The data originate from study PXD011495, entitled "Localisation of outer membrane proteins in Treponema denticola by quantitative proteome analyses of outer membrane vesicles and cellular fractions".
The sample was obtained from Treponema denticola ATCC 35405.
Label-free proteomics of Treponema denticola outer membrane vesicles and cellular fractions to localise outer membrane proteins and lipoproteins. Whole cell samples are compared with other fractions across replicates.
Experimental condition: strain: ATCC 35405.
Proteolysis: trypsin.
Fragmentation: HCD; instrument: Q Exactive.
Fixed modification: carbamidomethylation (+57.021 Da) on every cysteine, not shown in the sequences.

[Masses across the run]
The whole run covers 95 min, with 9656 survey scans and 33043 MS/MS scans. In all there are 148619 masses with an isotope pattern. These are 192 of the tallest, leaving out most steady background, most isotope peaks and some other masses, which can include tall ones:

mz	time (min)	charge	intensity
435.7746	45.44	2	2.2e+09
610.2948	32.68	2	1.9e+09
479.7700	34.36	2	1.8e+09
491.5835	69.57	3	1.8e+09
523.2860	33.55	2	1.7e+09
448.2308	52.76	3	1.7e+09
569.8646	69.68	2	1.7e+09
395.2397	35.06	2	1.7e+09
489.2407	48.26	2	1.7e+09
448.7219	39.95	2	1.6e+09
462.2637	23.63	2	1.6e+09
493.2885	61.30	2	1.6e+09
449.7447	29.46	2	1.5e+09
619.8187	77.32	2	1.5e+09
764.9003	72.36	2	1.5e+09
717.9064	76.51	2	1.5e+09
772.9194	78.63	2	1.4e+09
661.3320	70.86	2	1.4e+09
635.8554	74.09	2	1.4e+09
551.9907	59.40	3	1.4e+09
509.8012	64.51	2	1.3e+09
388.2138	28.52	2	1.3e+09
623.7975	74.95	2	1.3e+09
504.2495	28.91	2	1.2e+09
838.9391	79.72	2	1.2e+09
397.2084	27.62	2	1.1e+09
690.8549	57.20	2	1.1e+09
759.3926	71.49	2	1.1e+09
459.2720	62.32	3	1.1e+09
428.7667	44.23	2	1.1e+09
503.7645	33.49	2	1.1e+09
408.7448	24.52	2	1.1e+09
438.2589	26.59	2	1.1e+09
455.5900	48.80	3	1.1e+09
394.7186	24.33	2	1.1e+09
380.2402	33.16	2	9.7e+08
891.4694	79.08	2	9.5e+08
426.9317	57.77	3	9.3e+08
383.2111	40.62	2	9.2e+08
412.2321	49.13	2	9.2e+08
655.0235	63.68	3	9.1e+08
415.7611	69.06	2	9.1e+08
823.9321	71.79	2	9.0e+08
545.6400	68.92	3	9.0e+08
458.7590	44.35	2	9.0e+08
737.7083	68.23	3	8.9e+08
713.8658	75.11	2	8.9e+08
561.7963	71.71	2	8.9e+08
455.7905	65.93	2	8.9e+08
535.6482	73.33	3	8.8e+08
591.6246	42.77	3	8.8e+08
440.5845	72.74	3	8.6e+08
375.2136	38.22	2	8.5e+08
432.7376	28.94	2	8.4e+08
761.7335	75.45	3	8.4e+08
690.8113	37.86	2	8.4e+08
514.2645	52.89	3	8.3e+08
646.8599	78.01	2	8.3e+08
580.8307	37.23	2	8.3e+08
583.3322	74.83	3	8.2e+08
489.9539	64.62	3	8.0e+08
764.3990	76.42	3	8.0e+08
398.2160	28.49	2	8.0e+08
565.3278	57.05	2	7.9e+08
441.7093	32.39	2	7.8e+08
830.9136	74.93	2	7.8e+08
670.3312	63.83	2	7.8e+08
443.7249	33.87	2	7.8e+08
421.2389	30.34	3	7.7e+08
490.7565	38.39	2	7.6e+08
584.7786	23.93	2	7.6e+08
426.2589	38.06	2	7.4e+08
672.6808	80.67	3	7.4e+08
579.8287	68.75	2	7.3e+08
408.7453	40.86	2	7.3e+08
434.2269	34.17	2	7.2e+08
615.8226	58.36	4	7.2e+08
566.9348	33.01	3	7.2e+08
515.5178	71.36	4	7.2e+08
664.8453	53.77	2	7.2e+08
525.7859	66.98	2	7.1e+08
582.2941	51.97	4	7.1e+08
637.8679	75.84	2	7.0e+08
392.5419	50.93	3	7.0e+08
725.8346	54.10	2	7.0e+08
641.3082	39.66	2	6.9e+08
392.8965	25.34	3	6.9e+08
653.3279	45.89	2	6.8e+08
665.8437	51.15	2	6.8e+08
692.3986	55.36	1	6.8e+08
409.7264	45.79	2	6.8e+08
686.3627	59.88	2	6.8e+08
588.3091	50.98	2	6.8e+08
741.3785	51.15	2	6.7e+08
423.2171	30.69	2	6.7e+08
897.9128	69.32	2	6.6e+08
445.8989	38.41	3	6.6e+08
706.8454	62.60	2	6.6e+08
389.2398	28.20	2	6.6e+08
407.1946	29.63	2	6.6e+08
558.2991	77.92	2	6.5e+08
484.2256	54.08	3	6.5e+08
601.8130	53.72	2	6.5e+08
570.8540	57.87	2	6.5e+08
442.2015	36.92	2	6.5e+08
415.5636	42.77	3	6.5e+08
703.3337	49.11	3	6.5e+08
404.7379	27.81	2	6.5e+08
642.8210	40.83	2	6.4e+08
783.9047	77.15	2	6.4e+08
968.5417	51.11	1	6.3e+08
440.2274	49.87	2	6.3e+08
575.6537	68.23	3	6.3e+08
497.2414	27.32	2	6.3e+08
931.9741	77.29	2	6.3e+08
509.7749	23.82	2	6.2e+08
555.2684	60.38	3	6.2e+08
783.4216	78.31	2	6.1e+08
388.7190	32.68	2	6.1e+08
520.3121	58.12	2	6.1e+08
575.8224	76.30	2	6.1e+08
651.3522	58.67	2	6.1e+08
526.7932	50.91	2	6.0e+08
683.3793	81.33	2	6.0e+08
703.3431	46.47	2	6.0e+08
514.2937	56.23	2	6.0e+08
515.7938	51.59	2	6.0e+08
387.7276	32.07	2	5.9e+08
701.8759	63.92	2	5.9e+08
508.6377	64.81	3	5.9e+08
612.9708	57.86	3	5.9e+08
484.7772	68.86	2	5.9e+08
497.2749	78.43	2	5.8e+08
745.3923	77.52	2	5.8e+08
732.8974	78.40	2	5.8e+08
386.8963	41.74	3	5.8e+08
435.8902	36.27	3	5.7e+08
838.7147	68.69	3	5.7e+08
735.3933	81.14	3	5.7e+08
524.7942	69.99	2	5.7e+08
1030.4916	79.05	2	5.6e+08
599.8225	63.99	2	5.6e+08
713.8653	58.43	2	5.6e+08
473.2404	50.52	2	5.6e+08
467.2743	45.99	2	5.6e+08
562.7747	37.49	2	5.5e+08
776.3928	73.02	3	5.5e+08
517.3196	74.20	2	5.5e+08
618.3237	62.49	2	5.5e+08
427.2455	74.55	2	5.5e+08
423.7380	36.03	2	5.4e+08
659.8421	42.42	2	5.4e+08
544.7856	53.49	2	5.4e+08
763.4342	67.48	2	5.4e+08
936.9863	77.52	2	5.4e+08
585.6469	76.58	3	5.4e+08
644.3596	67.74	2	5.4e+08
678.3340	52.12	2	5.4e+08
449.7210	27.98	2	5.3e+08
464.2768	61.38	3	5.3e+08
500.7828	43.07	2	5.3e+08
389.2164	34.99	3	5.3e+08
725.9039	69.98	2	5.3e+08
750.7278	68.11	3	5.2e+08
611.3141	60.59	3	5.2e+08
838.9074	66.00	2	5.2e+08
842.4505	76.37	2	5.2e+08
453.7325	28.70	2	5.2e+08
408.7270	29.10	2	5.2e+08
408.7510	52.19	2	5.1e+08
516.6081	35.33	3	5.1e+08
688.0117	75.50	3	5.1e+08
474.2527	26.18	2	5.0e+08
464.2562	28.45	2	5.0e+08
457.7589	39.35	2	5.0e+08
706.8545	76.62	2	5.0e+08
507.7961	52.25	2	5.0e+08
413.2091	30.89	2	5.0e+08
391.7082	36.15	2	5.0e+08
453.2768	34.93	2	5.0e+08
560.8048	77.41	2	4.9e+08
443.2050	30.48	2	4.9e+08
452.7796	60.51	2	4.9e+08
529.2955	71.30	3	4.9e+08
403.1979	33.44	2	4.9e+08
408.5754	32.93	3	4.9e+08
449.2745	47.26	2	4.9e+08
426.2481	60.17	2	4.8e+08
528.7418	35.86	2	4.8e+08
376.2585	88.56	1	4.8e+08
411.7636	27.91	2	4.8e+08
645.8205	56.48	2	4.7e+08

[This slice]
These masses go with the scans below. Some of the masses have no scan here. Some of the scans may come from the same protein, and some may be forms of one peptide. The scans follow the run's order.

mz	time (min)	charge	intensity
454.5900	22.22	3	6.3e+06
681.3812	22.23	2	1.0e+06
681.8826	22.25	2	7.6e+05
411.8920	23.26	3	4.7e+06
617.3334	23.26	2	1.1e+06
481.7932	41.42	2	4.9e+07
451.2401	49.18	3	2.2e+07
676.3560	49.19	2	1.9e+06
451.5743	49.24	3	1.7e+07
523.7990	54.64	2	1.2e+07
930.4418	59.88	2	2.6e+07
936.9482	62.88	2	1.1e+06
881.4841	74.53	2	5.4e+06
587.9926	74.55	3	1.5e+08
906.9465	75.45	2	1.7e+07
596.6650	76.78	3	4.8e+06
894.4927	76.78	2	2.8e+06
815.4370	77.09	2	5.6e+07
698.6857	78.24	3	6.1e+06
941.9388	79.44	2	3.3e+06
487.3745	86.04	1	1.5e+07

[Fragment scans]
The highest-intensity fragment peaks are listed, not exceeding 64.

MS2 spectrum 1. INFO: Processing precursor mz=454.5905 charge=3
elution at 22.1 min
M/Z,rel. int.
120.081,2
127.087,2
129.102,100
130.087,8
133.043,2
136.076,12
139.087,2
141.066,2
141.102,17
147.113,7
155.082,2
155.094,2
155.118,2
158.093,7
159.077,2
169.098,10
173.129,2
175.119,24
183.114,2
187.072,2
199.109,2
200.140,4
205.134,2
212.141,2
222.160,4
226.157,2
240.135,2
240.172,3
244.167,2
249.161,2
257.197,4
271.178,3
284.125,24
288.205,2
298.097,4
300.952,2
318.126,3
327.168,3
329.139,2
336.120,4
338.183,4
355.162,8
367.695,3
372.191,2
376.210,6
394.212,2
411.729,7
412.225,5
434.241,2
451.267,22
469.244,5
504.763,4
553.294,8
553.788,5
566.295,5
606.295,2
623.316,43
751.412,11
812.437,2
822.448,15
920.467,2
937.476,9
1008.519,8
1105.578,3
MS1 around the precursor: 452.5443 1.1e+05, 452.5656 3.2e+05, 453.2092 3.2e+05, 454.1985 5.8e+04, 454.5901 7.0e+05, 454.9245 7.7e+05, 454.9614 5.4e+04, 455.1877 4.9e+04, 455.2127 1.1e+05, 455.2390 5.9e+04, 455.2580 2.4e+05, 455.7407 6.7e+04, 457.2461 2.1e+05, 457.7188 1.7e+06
Assignment: KKPADAKGDYIR (99%)
Source protein: Large ribosomal subunit protein uL1 (rplA, Q73JJ4)
Ion assignments:
129.102  b2++
623.316  y5
284.125  int PAD
175.119  y1
451.267  y3
141.102  int PA-CO
822.448  y7
136.076  imm Y
751.412  y6
169.098  int PA
937.476  y8
553.294  y10++
1008.519  y9
355.162  int PADA
411.729  y7++
158.093  y1-NH3
376.210  y6++
469.244  y8++
566.295  y4
200.140  int AK
336.120  int GDY
257.197  b2
504.763  y9++
367.695  y6-NH3++
240.172  b2-NH3
1105.578  y10
271.178  y2-NH3
187.072  int AD
226.157  int KP
288.205  y2
159.077  int AD-CO
372.191  int DAKG
606.295  y5-NH3
434.241  y3-NH3

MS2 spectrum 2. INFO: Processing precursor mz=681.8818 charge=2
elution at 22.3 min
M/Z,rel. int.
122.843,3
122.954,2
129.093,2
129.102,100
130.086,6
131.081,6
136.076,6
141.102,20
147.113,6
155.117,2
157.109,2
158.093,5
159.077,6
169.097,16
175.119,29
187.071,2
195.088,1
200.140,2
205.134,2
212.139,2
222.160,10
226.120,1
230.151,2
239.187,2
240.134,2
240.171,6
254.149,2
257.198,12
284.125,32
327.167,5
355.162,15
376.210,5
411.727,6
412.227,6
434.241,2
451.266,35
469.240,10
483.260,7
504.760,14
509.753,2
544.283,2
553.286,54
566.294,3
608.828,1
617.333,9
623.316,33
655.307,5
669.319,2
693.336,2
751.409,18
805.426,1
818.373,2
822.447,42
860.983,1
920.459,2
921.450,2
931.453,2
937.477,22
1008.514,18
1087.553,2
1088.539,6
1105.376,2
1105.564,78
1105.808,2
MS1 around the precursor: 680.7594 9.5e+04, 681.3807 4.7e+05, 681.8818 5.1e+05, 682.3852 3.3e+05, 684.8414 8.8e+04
Assignment: KKPADAKGDYIR picked at isotope +1 (99%)
Source protein: Large ribosomal subunit protein uL1 (rplA, Q73JJ4)
Ion assignments:
1105.564  y10
553.286  y10++
822.447  y7
451.266  y3
623.316  y5
284.125  int PAD
175.119  y1
937.477  y8
141.102  int PA-CO
751.409  y6
1008.514  y9
169.097  int PA
355.162  int PADA
504.760  y9++
257.198  b2
469.240  y8++
617.333  y11++
483.260  int PADAK
412.227  y7++ iso1
1088.539  y10-NH3
240.171  b2-NH3
411.727  y7++
136.076  imm Y
159.077  int AD-CO
158.093  y1-NH3
376.210  y6++
566.294  y4
1087.553  y10-H2O
200.140  int AK
544.283  y10-H2O++
434.241  y3-NH3
187.071  int AD
239.187  b2-H2O
157.109  y1-H2O
805.426  y7-NH3

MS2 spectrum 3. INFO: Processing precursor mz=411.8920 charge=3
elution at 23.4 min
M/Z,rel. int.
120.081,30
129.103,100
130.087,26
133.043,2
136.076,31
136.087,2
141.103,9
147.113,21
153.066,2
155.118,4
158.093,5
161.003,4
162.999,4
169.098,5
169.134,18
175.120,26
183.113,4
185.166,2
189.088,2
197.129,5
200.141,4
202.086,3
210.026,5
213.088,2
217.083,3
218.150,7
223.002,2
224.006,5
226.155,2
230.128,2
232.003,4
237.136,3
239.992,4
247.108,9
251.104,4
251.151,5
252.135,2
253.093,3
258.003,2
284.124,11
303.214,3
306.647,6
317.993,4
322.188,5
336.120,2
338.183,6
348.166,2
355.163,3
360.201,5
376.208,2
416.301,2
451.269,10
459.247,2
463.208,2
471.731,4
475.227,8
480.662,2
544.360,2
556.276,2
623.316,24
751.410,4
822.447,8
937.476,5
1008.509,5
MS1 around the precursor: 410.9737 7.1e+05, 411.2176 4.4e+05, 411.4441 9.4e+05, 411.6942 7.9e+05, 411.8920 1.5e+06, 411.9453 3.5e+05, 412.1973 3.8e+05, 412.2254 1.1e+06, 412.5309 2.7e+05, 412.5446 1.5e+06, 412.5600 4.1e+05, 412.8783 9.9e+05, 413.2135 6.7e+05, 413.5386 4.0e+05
Against scan 1, the neutral mass is about 128.10 Da lighter. The peaks in common include scan 1's y1, y3, y5, y6, y6++, y7, y8 and y9.
Assignment: KPADAKGDYIR (99%)
Source protein: Large ribosomal subunit protein uL1 (rplA, Q73JJ4)
Ion assignments:
136.076  imm Y
175.120  y1
623.316  y5
284.124  int PAD
451.269  y3
822.447  y7
937.476  y8
1008.509  y9
158.093  y1-NH3
751.410  y6
355.163  int PADA
376.208  y6++
336.120  int GDY
226.155  b2

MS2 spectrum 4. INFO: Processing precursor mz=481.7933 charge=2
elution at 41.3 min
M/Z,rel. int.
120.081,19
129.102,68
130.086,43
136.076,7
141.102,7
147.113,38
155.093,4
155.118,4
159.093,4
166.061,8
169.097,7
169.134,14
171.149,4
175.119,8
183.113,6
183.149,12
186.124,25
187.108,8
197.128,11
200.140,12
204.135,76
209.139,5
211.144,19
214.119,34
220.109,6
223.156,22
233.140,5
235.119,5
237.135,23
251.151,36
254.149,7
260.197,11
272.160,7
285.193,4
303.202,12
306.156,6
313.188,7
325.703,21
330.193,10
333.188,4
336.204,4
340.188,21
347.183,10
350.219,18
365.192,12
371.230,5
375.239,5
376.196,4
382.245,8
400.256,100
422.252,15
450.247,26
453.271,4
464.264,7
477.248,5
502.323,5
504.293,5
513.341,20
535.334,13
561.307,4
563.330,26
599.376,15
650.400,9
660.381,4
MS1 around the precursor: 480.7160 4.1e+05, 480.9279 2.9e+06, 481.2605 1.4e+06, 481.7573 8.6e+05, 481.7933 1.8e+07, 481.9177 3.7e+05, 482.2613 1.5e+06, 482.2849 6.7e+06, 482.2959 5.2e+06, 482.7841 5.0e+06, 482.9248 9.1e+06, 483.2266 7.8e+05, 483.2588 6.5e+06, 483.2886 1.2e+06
Assignment: GGVVHLPVGK (99%)
Source protein: Large ribosomal subunit protein uL1 (rplA, Q73JJ4)
Ion assignments:
400.256  y4
204.135  y2
129.102  y1-H2O
130.086  y1-NH3
147.113  y1
251.151  int HL
214.119  b3
450.247  b5
563.330  b6
186.124  a3
237.135  int VH
223.156  int HL-CO
325.703  y6++
513.341  y5
211.144  int LP
350.219  int VHL
422.252  a5
169.134  int PV-CO
535.334  a6
183.149  int LP-CO
303.202  y3
197.128  int PV
650.400  y6
187.108  y2-NH3
382.245  y4-H2O
254.149  int PVG
313.188  b4
209.139  int VH-CO
375.239  y7++
660.381  b7
336.204  int VVH
285.193  y3-H2O

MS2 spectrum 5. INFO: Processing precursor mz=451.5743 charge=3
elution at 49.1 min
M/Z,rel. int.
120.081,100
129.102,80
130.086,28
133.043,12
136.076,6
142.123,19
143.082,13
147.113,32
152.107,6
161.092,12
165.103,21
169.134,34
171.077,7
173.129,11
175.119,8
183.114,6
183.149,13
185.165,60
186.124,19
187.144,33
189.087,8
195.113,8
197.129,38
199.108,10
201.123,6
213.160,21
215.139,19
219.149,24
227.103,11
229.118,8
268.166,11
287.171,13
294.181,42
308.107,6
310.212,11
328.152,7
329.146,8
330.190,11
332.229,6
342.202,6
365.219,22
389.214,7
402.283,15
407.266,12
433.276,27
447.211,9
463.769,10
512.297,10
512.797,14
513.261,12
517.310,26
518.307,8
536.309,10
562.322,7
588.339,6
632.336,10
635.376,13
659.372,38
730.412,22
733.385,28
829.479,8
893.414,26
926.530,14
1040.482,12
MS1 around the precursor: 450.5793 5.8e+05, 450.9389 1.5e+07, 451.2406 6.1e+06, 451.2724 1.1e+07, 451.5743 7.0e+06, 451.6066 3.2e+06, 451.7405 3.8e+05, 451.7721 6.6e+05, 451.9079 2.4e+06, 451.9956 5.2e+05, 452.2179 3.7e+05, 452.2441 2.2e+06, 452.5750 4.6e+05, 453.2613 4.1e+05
Assignment: VLVFCTDDRVK picked at isotope +1 (99%)
Source protein: Large ribosomal subunit protein uL1 (rplA, Q73JJ4)
Ion assignments:
120.081  imm F
129.102  y1-H2O
185.165  a2
147.113  y1
733.385  y6
130.086  y1-NH3
517.310  y4
893.414  y7
213.160  b2
402.283  y3
133.043  imm C(cam)
1040.482  y8
632.336  y5
447.211  y7++

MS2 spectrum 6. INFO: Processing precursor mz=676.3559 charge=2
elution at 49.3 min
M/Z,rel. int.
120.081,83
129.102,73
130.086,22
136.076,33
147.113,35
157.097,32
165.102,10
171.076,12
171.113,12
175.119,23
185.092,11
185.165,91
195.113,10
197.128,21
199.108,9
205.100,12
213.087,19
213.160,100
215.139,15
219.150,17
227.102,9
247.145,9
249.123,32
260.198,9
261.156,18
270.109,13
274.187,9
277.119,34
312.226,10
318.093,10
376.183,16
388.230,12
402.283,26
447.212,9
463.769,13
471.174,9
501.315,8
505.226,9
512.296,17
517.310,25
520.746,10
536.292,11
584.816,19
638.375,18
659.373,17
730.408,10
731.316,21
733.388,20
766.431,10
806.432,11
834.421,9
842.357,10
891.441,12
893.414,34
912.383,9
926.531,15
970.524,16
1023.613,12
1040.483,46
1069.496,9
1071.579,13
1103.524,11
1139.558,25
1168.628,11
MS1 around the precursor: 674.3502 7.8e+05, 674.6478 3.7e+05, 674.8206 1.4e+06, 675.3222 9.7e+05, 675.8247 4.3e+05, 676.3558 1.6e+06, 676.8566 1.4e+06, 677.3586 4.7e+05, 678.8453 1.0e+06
Assignment: VLVFCTDDRVK (99%)
Source protein: Large ribosomal subunit protein uL1 (rplA, Q73JJ4)
Ion assignments:
213.160  b2
185.165  a2
120.081  imm F
129.102  y1-H2O
1040.483  y8
147.113  y1
893.414  y7
402.283  y3
1139.558  y9
517.310  y4
130.086  y1-NH3
733.388  y6
219.150  int VF-CO
312.226  b3
520.746  y8++
247.145  int VF
447.212  y7++

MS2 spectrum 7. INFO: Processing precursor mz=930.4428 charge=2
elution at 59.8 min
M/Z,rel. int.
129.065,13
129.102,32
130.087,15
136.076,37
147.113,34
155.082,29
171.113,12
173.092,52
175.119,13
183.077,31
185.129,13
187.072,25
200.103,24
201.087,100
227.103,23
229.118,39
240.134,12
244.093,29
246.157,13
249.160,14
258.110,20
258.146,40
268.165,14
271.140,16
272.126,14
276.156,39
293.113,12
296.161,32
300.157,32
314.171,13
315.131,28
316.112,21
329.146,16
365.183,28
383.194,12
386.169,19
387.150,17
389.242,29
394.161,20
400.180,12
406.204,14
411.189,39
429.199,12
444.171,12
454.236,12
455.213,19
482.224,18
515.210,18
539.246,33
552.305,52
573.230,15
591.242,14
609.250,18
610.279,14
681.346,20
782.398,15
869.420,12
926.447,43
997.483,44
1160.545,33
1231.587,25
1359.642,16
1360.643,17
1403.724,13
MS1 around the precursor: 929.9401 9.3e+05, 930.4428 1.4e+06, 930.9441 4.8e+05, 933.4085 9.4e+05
Assignment: EALDAGAAYAGSTEYIEK picked at isotope +1 (99%)
Source protein: Large ribosomal subunit protein uL1 (rplA, Q73JJ4)
Ion assignments:
201.087  b2
552.305  y4
173.092  a2
997.483  y9
926.447  y8
258.146  y2-H2O
411.189  b4-H2O
276.156  y2
229.118  int LD
136.076  imm Y
147.113  y1
539.246  b6-H2O
1160.545  y10
300.157  int ALD
129.102  y1-H2O
296.161  b3-H2O
183.077  b2-H2O
389.242  y3
244.093  int DAG
315.131  int DAGA
1231.587  y11
187.072  int DA
200.103  int AGA
394.161  int TEY
681.346  y5
482.224  b5-H2O
1360.643  y13 iso1
271.140  int AGAA
1359.642  y13
782.398  y6
130.087  y1-NH3
610.279  b7-H2O
185.129  int AL
129.065  int AG
314.171  b3
869.420  y7
429.199  b4
293.113  int EY

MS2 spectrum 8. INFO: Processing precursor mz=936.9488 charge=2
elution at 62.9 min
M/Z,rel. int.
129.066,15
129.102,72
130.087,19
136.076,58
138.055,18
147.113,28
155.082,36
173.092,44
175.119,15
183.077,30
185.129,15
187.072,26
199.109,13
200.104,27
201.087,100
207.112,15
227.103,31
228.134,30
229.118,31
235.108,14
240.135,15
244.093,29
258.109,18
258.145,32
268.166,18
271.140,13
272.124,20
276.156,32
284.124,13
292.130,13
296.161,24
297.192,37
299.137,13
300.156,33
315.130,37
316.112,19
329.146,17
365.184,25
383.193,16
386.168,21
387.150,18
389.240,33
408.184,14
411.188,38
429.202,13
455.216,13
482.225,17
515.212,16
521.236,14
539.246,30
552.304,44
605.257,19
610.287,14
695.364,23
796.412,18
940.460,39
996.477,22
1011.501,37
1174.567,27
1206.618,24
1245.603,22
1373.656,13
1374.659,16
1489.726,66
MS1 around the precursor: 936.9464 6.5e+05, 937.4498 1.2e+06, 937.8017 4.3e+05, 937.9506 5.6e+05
Assignment: EALDAGAAYAGSTE[+14.0157]YIEK (90%)
Source protein: Large ribosomal subunit protein uL1 (rplA, Q73JJ4)
Ion assignments:
201.087  b2
129.102  y1-H2O
136.076  imm Y
552.304  y4
173.092  a2
940.460  y8
411.188  b4-H2O
315.130  int DAGA
1011.501  y9
300.156  int ALD
389.240  y3
258.145  y2-H2O
276.156  y2
229.118  int LD
183.077  b2-H2O
539.246  b6-H2O
244.093  int DAG
147.113  y1
200.104  int AGA
1174.567  y10
187.072  int DA
296.161  b3-H2O
695.364  y5
1245.603  y11
130.087  y1-NH3
796.412  y6
482.225  b5-H2O
1374.659  y13 iso1
207.112  int AY-CO
129.066  int AG
185.129  int AL
610.287  b7-H2O
235.108  int AY
429.202  b4
292.130  int YAG
1373.656  y13
271.140  int AGAA

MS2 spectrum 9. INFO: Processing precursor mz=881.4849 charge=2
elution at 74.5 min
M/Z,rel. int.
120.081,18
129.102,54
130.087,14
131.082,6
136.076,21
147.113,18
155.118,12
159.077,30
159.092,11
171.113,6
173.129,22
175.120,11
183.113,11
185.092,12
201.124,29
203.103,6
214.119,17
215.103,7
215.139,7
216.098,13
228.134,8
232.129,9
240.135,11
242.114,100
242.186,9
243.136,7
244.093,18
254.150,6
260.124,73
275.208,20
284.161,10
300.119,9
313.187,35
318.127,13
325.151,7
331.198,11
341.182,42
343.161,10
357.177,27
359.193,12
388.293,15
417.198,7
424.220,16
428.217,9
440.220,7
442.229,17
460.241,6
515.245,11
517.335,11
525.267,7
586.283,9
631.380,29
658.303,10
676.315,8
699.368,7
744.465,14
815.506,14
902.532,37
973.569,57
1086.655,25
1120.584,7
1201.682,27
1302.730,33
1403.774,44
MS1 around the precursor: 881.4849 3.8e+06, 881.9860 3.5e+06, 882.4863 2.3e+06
Assignment: TGTVTTDIASAINELKK (99%)
Source protein: Large ribosomal subunit protein uL1 (rplA, Q73JJ4)
Ion assignments:
242.114  b3-H2O
260.124  b3
973.569  y9
129.102  y1-H2O
1403.774  y13
341.182  b4-H2O
902.532  y8
1302.730  y12
159.077  b2
201.124  int TV
631.380  y5
1201.682  y11
357.177  int INE
1086.655  y10
173.129  int TV-CO
275.208  y2
147.113  y1
244.093  int NE
442.229  b5-H2O
388.293  y3
815.506  y7
744.465  y6
130.087  y1-NH3
216.098  int NE-CO
185.092  int TT-H2O
359.193  b4
517.335  y4
183.113  int TV-H2O
331.198  a4
658.303  b7-H2O
242.186  int LK
428.217  int AINE
232.129  a3
228.134  int IN
676.315  b7
243.136  int EL
215.139  int EL-CO
417.198  int VTTD
460.241  b5
203.103  int TT
131.082  a2

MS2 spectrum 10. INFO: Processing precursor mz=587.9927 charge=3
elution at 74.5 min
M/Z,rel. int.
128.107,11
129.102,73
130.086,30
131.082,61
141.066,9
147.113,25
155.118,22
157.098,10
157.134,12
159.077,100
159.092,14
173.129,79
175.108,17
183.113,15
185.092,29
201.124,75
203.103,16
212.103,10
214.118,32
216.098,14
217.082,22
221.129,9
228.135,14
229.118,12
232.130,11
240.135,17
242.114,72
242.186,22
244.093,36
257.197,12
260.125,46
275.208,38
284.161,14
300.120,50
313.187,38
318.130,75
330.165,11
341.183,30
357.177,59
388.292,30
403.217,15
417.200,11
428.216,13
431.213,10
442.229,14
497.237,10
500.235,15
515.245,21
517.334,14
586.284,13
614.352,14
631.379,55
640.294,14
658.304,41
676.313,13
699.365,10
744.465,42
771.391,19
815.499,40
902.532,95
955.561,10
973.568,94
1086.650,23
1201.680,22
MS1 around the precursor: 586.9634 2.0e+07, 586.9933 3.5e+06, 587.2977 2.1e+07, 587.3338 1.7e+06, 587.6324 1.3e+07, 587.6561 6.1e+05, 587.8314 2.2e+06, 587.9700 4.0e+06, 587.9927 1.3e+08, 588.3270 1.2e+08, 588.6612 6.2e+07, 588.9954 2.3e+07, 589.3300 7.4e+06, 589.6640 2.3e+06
The same neutral mass as scan 9, in a different charge state and at about the same time. Shared peaks include that scan's y4, y5, y6, y7, y8, y9, y10 and y11.
Assignment: TGTVTTDIASAINELKK (99%)
Source protein: Large ribosomal subunit protein uL1 (rplA, Q73JJ4)
Ion assignments:
159.077  b2
902.532  y8
973.568  y9
173.129  int TV-CO
201.124  int TV
318.130  int TTD
129.102  y1-H2O
242.114  b3-H2O
131.082  a2
357.177  int INE
631.379  y5
300.120  int TTD-H2O
260.125  b3
744.465  y6
658.304  b7-H2O
815.499  y7
275.208  y2
244.093  int NE
130.086  y1-NH3
341.183  b4-H2O
388.292  y3
185.092  int TT-H2O
147.113  y1
1086.650  y10
1201.680  y11
242.186  int LK
217.082  int TD
771.391  b8-H2O
175.108  int TT-CO
203.103  int TT
403.217  int TVTT
183.113  int TV-H2O
517.334  y4
228.135  int IN
216.098  int NE-CO
442.229  b5-H2O
614.352  y5-NH3
428.216  int AINE
676.313  b7
229.118  int DI
257.197  y2-H2O
330.165  int TDI
417.200  int VTTD
232.130  a3
431.213  int TTDI
955.561  y9-H2O
141.066  b2-H2O

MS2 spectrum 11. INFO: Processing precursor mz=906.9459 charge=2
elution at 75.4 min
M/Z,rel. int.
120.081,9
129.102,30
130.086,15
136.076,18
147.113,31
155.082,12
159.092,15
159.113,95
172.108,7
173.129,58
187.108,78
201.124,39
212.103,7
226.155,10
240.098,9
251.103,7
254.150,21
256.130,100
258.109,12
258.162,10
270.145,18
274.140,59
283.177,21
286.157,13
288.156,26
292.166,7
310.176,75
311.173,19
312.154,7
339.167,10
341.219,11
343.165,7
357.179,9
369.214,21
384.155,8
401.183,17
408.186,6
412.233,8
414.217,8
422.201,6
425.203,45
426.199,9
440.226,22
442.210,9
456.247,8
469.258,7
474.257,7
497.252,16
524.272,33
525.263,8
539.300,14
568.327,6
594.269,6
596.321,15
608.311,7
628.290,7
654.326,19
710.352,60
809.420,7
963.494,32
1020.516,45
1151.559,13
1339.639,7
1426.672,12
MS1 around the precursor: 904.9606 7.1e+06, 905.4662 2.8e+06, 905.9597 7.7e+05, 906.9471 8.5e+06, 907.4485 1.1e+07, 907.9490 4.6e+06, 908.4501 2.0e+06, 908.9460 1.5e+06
Assignment: SVSISSTMGPGVWVDYK (99%)
Source protein: Large ribosomal subunit protein uL1 (rplA, Q73JJ4)
Ion assignments:
256.130  b3-H2O
159.113  a2
187.108  b2
310.176  y2
710.352  y5
274.140  b3
173.129  int SI-CO
1020.516  y9
425.203  y3
201.124  int SI
524.272  y4
963.494  y8
147.113  y1
129.102  y1-H2O
288.156  int SIS
369.214  b4-H2O
254.150  int PGV
654.326  int PGVWVD
311.173  int GPGV
136.076  imm Y
270.145  int SIS-H2O
401.183  int WVD
159.092  imm W
130.086  y1-NH3
539.300  int PGVWV
1151.559  y10
286.157  int VW
155.082  int GP
1426.672  y13
258.162  int VW-CO
456.247  b5-H2O
292.166  y2-H2O
212.103  int GPG
1339.639  y12
474.257  b5
809.420  y6

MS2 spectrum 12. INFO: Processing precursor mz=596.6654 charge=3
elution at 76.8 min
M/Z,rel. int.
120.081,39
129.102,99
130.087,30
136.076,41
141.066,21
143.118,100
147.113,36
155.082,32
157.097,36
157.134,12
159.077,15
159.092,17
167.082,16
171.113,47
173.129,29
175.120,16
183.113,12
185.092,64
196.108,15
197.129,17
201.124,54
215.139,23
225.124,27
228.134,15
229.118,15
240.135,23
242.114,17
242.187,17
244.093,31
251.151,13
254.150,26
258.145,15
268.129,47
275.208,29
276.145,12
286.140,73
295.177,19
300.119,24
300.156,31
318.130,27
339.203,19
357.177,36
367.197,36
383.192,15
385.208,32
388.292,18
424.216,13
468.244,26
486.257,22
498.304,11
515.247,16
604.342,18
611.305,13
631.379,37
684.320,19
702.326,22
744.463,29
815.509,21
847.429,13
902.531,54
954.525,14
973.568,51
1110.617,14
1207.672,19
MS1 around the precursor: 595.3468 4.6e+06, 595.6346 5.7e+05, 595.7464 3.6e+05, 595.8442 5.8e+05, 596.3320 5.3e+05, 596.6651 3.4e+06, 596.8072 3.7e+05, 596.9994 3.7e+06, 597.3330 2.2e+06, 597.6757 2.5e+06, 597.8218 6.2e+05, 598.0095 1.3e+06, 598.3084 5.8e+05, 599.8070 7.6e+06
Compared with scan 10, the neutral mass is about 26.02 Da heavier. The peaks in common include that scan's y1, y2, y3, y5, y6, y8 and y9. Shifted by that mass: scan 10's b2 to 185.092, b3 to 286.140, b7 to 702.326.
Assignment: [+26.0157]-TGTVTTDIASAINELKK (90%)
Source protein: Large ribosomal subunit protein uL1 (rplA, Q73JJ4)
Ion assignments:
129.102  y1-H2O
286.140  b3
185.092  b2
902.531  y8
973.568  y9
268.129  b3-H2O
631.379  y5
357.177  int INE
367.197  b4-H2O
147.113  y1
157.097  a2
385.208  b4
300.156  int DIA
130.087  y1-NH3
275.208  y2
744.463  y6
318.130  int TTD
468.244  b5-H2O
300.119  int TTD-H2O
702.326  b7
486.257  b5
684.320  b7-H2O
388.292  y3
167.082  b2-H2O
258.145  a3

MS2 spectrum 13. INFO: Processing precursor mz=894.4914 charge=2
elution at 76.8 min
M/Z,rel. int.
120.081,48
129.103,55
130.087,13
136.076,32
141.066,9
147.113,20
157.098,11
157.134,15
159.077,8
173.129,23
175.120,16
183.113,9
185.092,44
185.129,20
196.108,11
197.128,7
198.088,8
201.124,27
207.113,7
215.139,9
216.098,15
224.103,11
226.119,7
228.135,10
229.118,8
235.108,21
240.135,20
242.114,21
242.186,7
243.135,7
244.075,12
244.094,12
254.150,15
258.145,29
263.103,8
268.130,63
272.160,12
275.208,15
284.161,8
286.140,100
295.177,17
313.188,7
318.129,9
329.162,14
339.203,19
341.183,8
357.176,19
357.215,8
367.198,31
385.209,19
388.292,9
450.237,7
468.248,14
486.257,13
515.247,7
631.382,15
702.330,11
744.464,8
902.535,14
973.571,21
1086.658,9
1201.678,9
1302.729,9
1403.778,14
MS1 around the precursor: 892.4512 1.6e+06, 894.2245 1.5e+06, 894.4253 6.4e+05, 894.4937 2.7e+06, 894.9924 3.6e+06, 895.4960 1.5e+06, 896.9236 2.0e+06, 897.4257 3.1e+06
The same neutral mass as scan 12, in a different charge state and at about the same time. The peaks in common include that scan's b7, y1, y2, y3, y5, y6, y8 and y9.
Assignment: [+26.0157]-TGTVTTDIASAINELKK (85%)
Source protein: Large ribosomal subunit protein uL1 (rplA, Q73JJ4)
Ion assignments:
286.140  b3
268.130  b3-H2O
129.103  y1-H2O
185.092  b2
367.198  b4-H2O
258.145  a3
201.124  int TV
173.129  int TV-CO
973.571  y9
185.129  int IA
147.113  y1
357.176  int INE
385.209  b4
216.098  int NE-CO
275.208  y2
254.150  int IAS-H2O
631.382  y5
157.134  int IA-CO
468.248  b5-H2O
1403.778  y13
902.535  y8
130.087  y1-NH3
486.257  b5
272.160  int IAS
244.094  int NE
702.330  b7
157.098  a2
228.135  int IN
1302.729  y12
215.139  int EL-CO
1201.678  y11
318.129  int TTD
1086.658  y10
183.113  int TV-H2O
141.066  int GT-H2O
388.292  y3
357.215  a4
744.464  y6
229.118  int DI
159.077  int GT
242.186  int LK
243.135  int EL

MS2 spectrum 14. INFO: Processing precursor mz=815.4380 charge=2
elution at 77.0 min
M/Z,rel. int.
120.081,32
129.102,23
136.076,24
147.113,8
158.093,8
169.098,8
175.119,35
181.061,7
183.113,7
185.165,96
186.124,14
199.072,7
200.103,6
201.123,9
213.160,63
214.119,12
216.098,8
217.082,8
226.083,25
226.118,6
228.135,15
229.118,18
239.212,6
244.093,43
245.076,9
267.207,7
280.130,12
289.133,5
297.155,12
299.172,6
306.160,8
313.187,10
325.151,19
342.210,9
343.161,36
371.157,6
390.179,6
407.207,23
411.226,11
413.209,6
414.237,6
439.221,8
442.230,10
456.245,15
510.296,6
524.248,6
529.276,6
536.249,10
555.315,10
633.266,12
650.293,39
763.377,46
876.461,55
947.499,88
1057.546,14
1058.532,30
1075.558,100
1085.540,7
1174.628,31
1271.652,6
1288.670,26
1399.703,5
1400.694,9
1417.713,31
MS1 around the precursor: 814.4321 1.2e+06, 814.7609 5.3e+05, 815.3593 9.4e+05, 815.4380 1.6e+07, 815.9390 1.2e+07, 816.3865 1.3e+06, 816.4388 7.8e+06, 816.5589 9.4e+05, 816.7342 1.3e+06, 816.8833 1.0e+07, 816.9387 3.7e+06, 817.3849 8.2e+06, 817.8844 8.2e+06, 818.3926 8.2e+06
Assignment: IVENVQALINETMR (99%)
Source protein: Large ribosomal subunit protein uL1 (rplA, Q73JJ4)
Ion assignments:
1075.558  y9
185.165  a2
947.499  y8
213.160  b2
876.461  y7
763.377  y6
244.093  int EN
650.293  y5
343.161  int VEN
175.119  y1
1174.628  y10
1417.713  y12
1058.532  y9-NH3
1288.670  y11
226.083  int EN-H2O
407.207  y3
325.151  int VEN-H2O
229.118  int VE
228.135  int VQ
456.245  b4
1057.546  y9-H2O
186.124  int NV-CO
214.119  int NV
633.266  y5-NH3
536.249  y4
555.315  b5
442.230  int VENV
313.187  int QAL
201.123  int VE-CO
1400.694  y12-NH3
306.160  y2
439.221  b4-NH3
158.093  y1-NH3
216.098  int EN-CO
299.172  int VQA
390.179  y3-NH3
200.103  int QA
529.276  y9-H2O++
1271.652  y11-NH3
1399.703  y12-H2O
289.133  y2-NH3

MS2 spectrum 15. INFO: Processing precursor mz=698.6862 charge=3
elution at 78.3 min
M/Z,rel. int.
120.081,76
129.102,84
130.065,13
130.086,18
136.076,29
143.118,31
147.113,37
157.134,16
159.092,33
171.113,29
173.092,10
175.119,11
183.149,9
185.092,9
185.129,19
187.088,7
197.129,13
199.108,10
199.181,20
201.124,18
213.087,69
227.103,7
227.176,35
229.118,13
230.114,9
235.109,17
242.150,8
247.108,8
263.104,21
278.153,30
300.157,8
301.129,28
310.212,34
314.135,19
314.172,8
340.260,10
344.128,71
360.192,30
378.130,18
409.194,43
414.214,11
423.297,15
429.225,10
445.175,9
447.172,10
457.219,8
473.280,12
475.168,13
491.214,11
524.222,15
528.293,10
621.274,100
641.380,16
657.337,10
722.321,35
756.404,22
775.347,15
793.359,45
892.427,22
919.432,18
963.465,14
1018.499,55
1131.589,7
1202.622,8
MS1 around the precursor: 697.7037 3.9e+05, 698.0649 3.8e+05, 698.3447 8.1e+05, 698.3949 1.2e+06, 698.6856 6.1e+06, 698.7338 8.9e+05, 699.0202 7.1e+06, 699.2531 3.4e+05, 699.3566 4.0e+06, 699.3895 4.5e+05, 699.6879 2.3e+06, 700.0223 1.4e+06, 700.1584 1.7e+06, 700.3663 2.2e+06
Assignment: VKGGWLDFDIAVATPDMMK (99%)
Source protein: Large ribosomal subunit protein uL1 (rplA, Q73JJ4)
Ion assignments:
621.274  y5
129.102  y1-H2O
120.081  imm F
344.128  int PDM
213.087  int PD
1018.499  b9
793.359  y7
409.194  y3
147.113  y1
722.321  y6
159.092  imm W
143.118  int AV-CO
278.153  y2
171.113  int AV
301.129  int GGW
892.427  y8
756.404  b7
263.104  int DF
314.135  int TPD
185.129  int IA
130.086  y1-NH3
201.124  int LD-CO
378.130  int DFD
235.109  int DF-CO
157.134  int IA-CO
641.380  b6
775.347  y7-H2O
524.222  y4
963.465  y9
229.118  int LD
475.168  int PDMM
491.214  int LDFD
414.214  int GGWL
528.293  b5
429.225  int KGGW
173.092  int AT
199.108  int TP
445.175  int TPDM
185.092  int PD-CO
1202.622  b11
300.157  int DIA
242.150  int AVA
1131.589  b10

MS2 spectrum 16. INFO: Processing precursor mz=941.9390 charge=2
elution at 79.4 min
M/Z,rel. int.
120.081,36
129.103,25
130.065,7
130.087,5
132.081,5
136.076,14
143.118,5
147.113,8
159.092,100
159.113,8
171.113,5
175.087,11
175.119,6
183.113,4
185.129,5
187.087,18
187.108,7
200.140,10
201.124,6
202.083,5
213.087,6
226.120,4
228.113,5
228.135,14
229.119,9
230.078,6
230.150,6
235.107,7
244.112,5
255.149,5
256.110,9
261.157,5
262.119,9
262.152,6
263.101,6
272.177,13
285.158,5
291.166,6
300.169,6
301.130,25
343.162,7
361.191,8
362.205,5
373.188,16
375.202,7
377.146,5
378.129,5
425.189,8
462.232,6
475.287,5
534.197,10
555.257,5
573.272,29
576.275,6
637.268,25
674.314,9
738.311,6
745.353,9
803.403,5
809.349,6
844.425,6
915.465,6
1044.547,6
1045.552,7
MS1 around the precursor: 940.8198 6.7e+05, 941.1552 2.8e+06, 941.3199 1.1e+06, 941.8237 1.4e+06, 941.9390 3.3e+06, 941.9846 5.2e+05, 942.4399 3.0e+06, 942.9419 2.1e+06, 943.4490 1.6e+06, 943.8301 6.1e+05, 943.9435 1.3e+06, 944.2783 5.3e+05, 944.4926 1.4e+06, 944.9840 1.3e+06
Assignment: GGWLDFDIAVATPDMM[+15.9949]K (45%); GGWLDFDIAVATPDM[+15.9949]MK (45%)
Source protein: Large ribosomal subunit protein uL1 (rplA, Q73JJ4)
Ion assignments (top candidate):
159.092  imm W
120.081  imm F
573.272  y5-CH4SO
129.103  y1-H2O
637.268  y5
301.130  b3
745.353  y7-CH4SO
674.314  y6-CH4SO
147.113  y1
361.191  y3-CH4SO
425.189  y3
915.465  y9-CH4SO
230.150  y2-CH4SO
809.349  y7
844.425  y8-CH4SO
738.311  y6
130.087  y1-NH3
378.129  int DFD

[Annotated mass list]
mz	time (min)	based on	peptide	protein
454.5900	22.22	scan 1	KKPADAKGDYIR	rplA
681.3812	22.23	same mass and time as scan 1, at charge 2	KKPADAKGDYIR	rplA
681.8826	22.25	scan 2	KKPADAKGDYIR picked at isotope +1	rplA
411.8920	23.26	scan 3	KPADAKGDYIR	rplA
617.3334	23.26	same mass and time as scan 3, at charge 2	KPADAKGDYIR	rplA
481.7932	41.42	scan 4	GGVVHLPVGK	rplA
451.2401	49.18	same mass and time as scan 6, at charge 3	VLVFCTDDRVK	rplA
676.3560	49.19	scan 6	VLVFCTDDRVK	rplA
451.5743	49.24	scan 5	VLVFCTDDRVK picked at isotope +1	rplA
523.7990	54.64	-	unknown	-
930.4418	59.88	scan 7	EALDAGAAYAGSTEYIEK picked at isotope +1	rplA
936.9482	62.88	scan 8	EALDAGAAYAGSTE[+14.0157]YIEK	rplA
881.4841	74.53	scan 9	TGTVTTDIASAINELKK	rplA
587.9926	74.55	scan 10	TGTVTTDIASAINELKK	rplA
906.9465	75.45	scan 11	SVSISSTMGPGVWVDYK	rplA
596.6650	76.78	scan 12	[+26.0157]-TGTVTTDIASAINELKK	rplA
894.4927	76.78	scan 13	[+26.0157]-TGTVTTDIASAINELKK	rplA
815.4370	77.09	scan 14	IVENVQALINETMR	rplA
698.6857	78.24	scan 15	VKGGWLDFDIAVATPDMMK	rplA
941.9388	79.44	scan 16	GGWLDFDIAVATPDMM[+15.9949]K (site uncertain)	rplA
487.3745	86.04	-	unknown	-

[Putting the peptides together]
- Scans 1, 2, 3, 4, 5, 6, 7, 8, 9, 10, 11, 12, 13, 14, 15 and 16: 10 peptides of Large ribosomal subunit protein uL1 (rplA, Q73JJ4). These scans cover residues 71-118, 138-154, 164-173 and 181-223 of its 226 residues.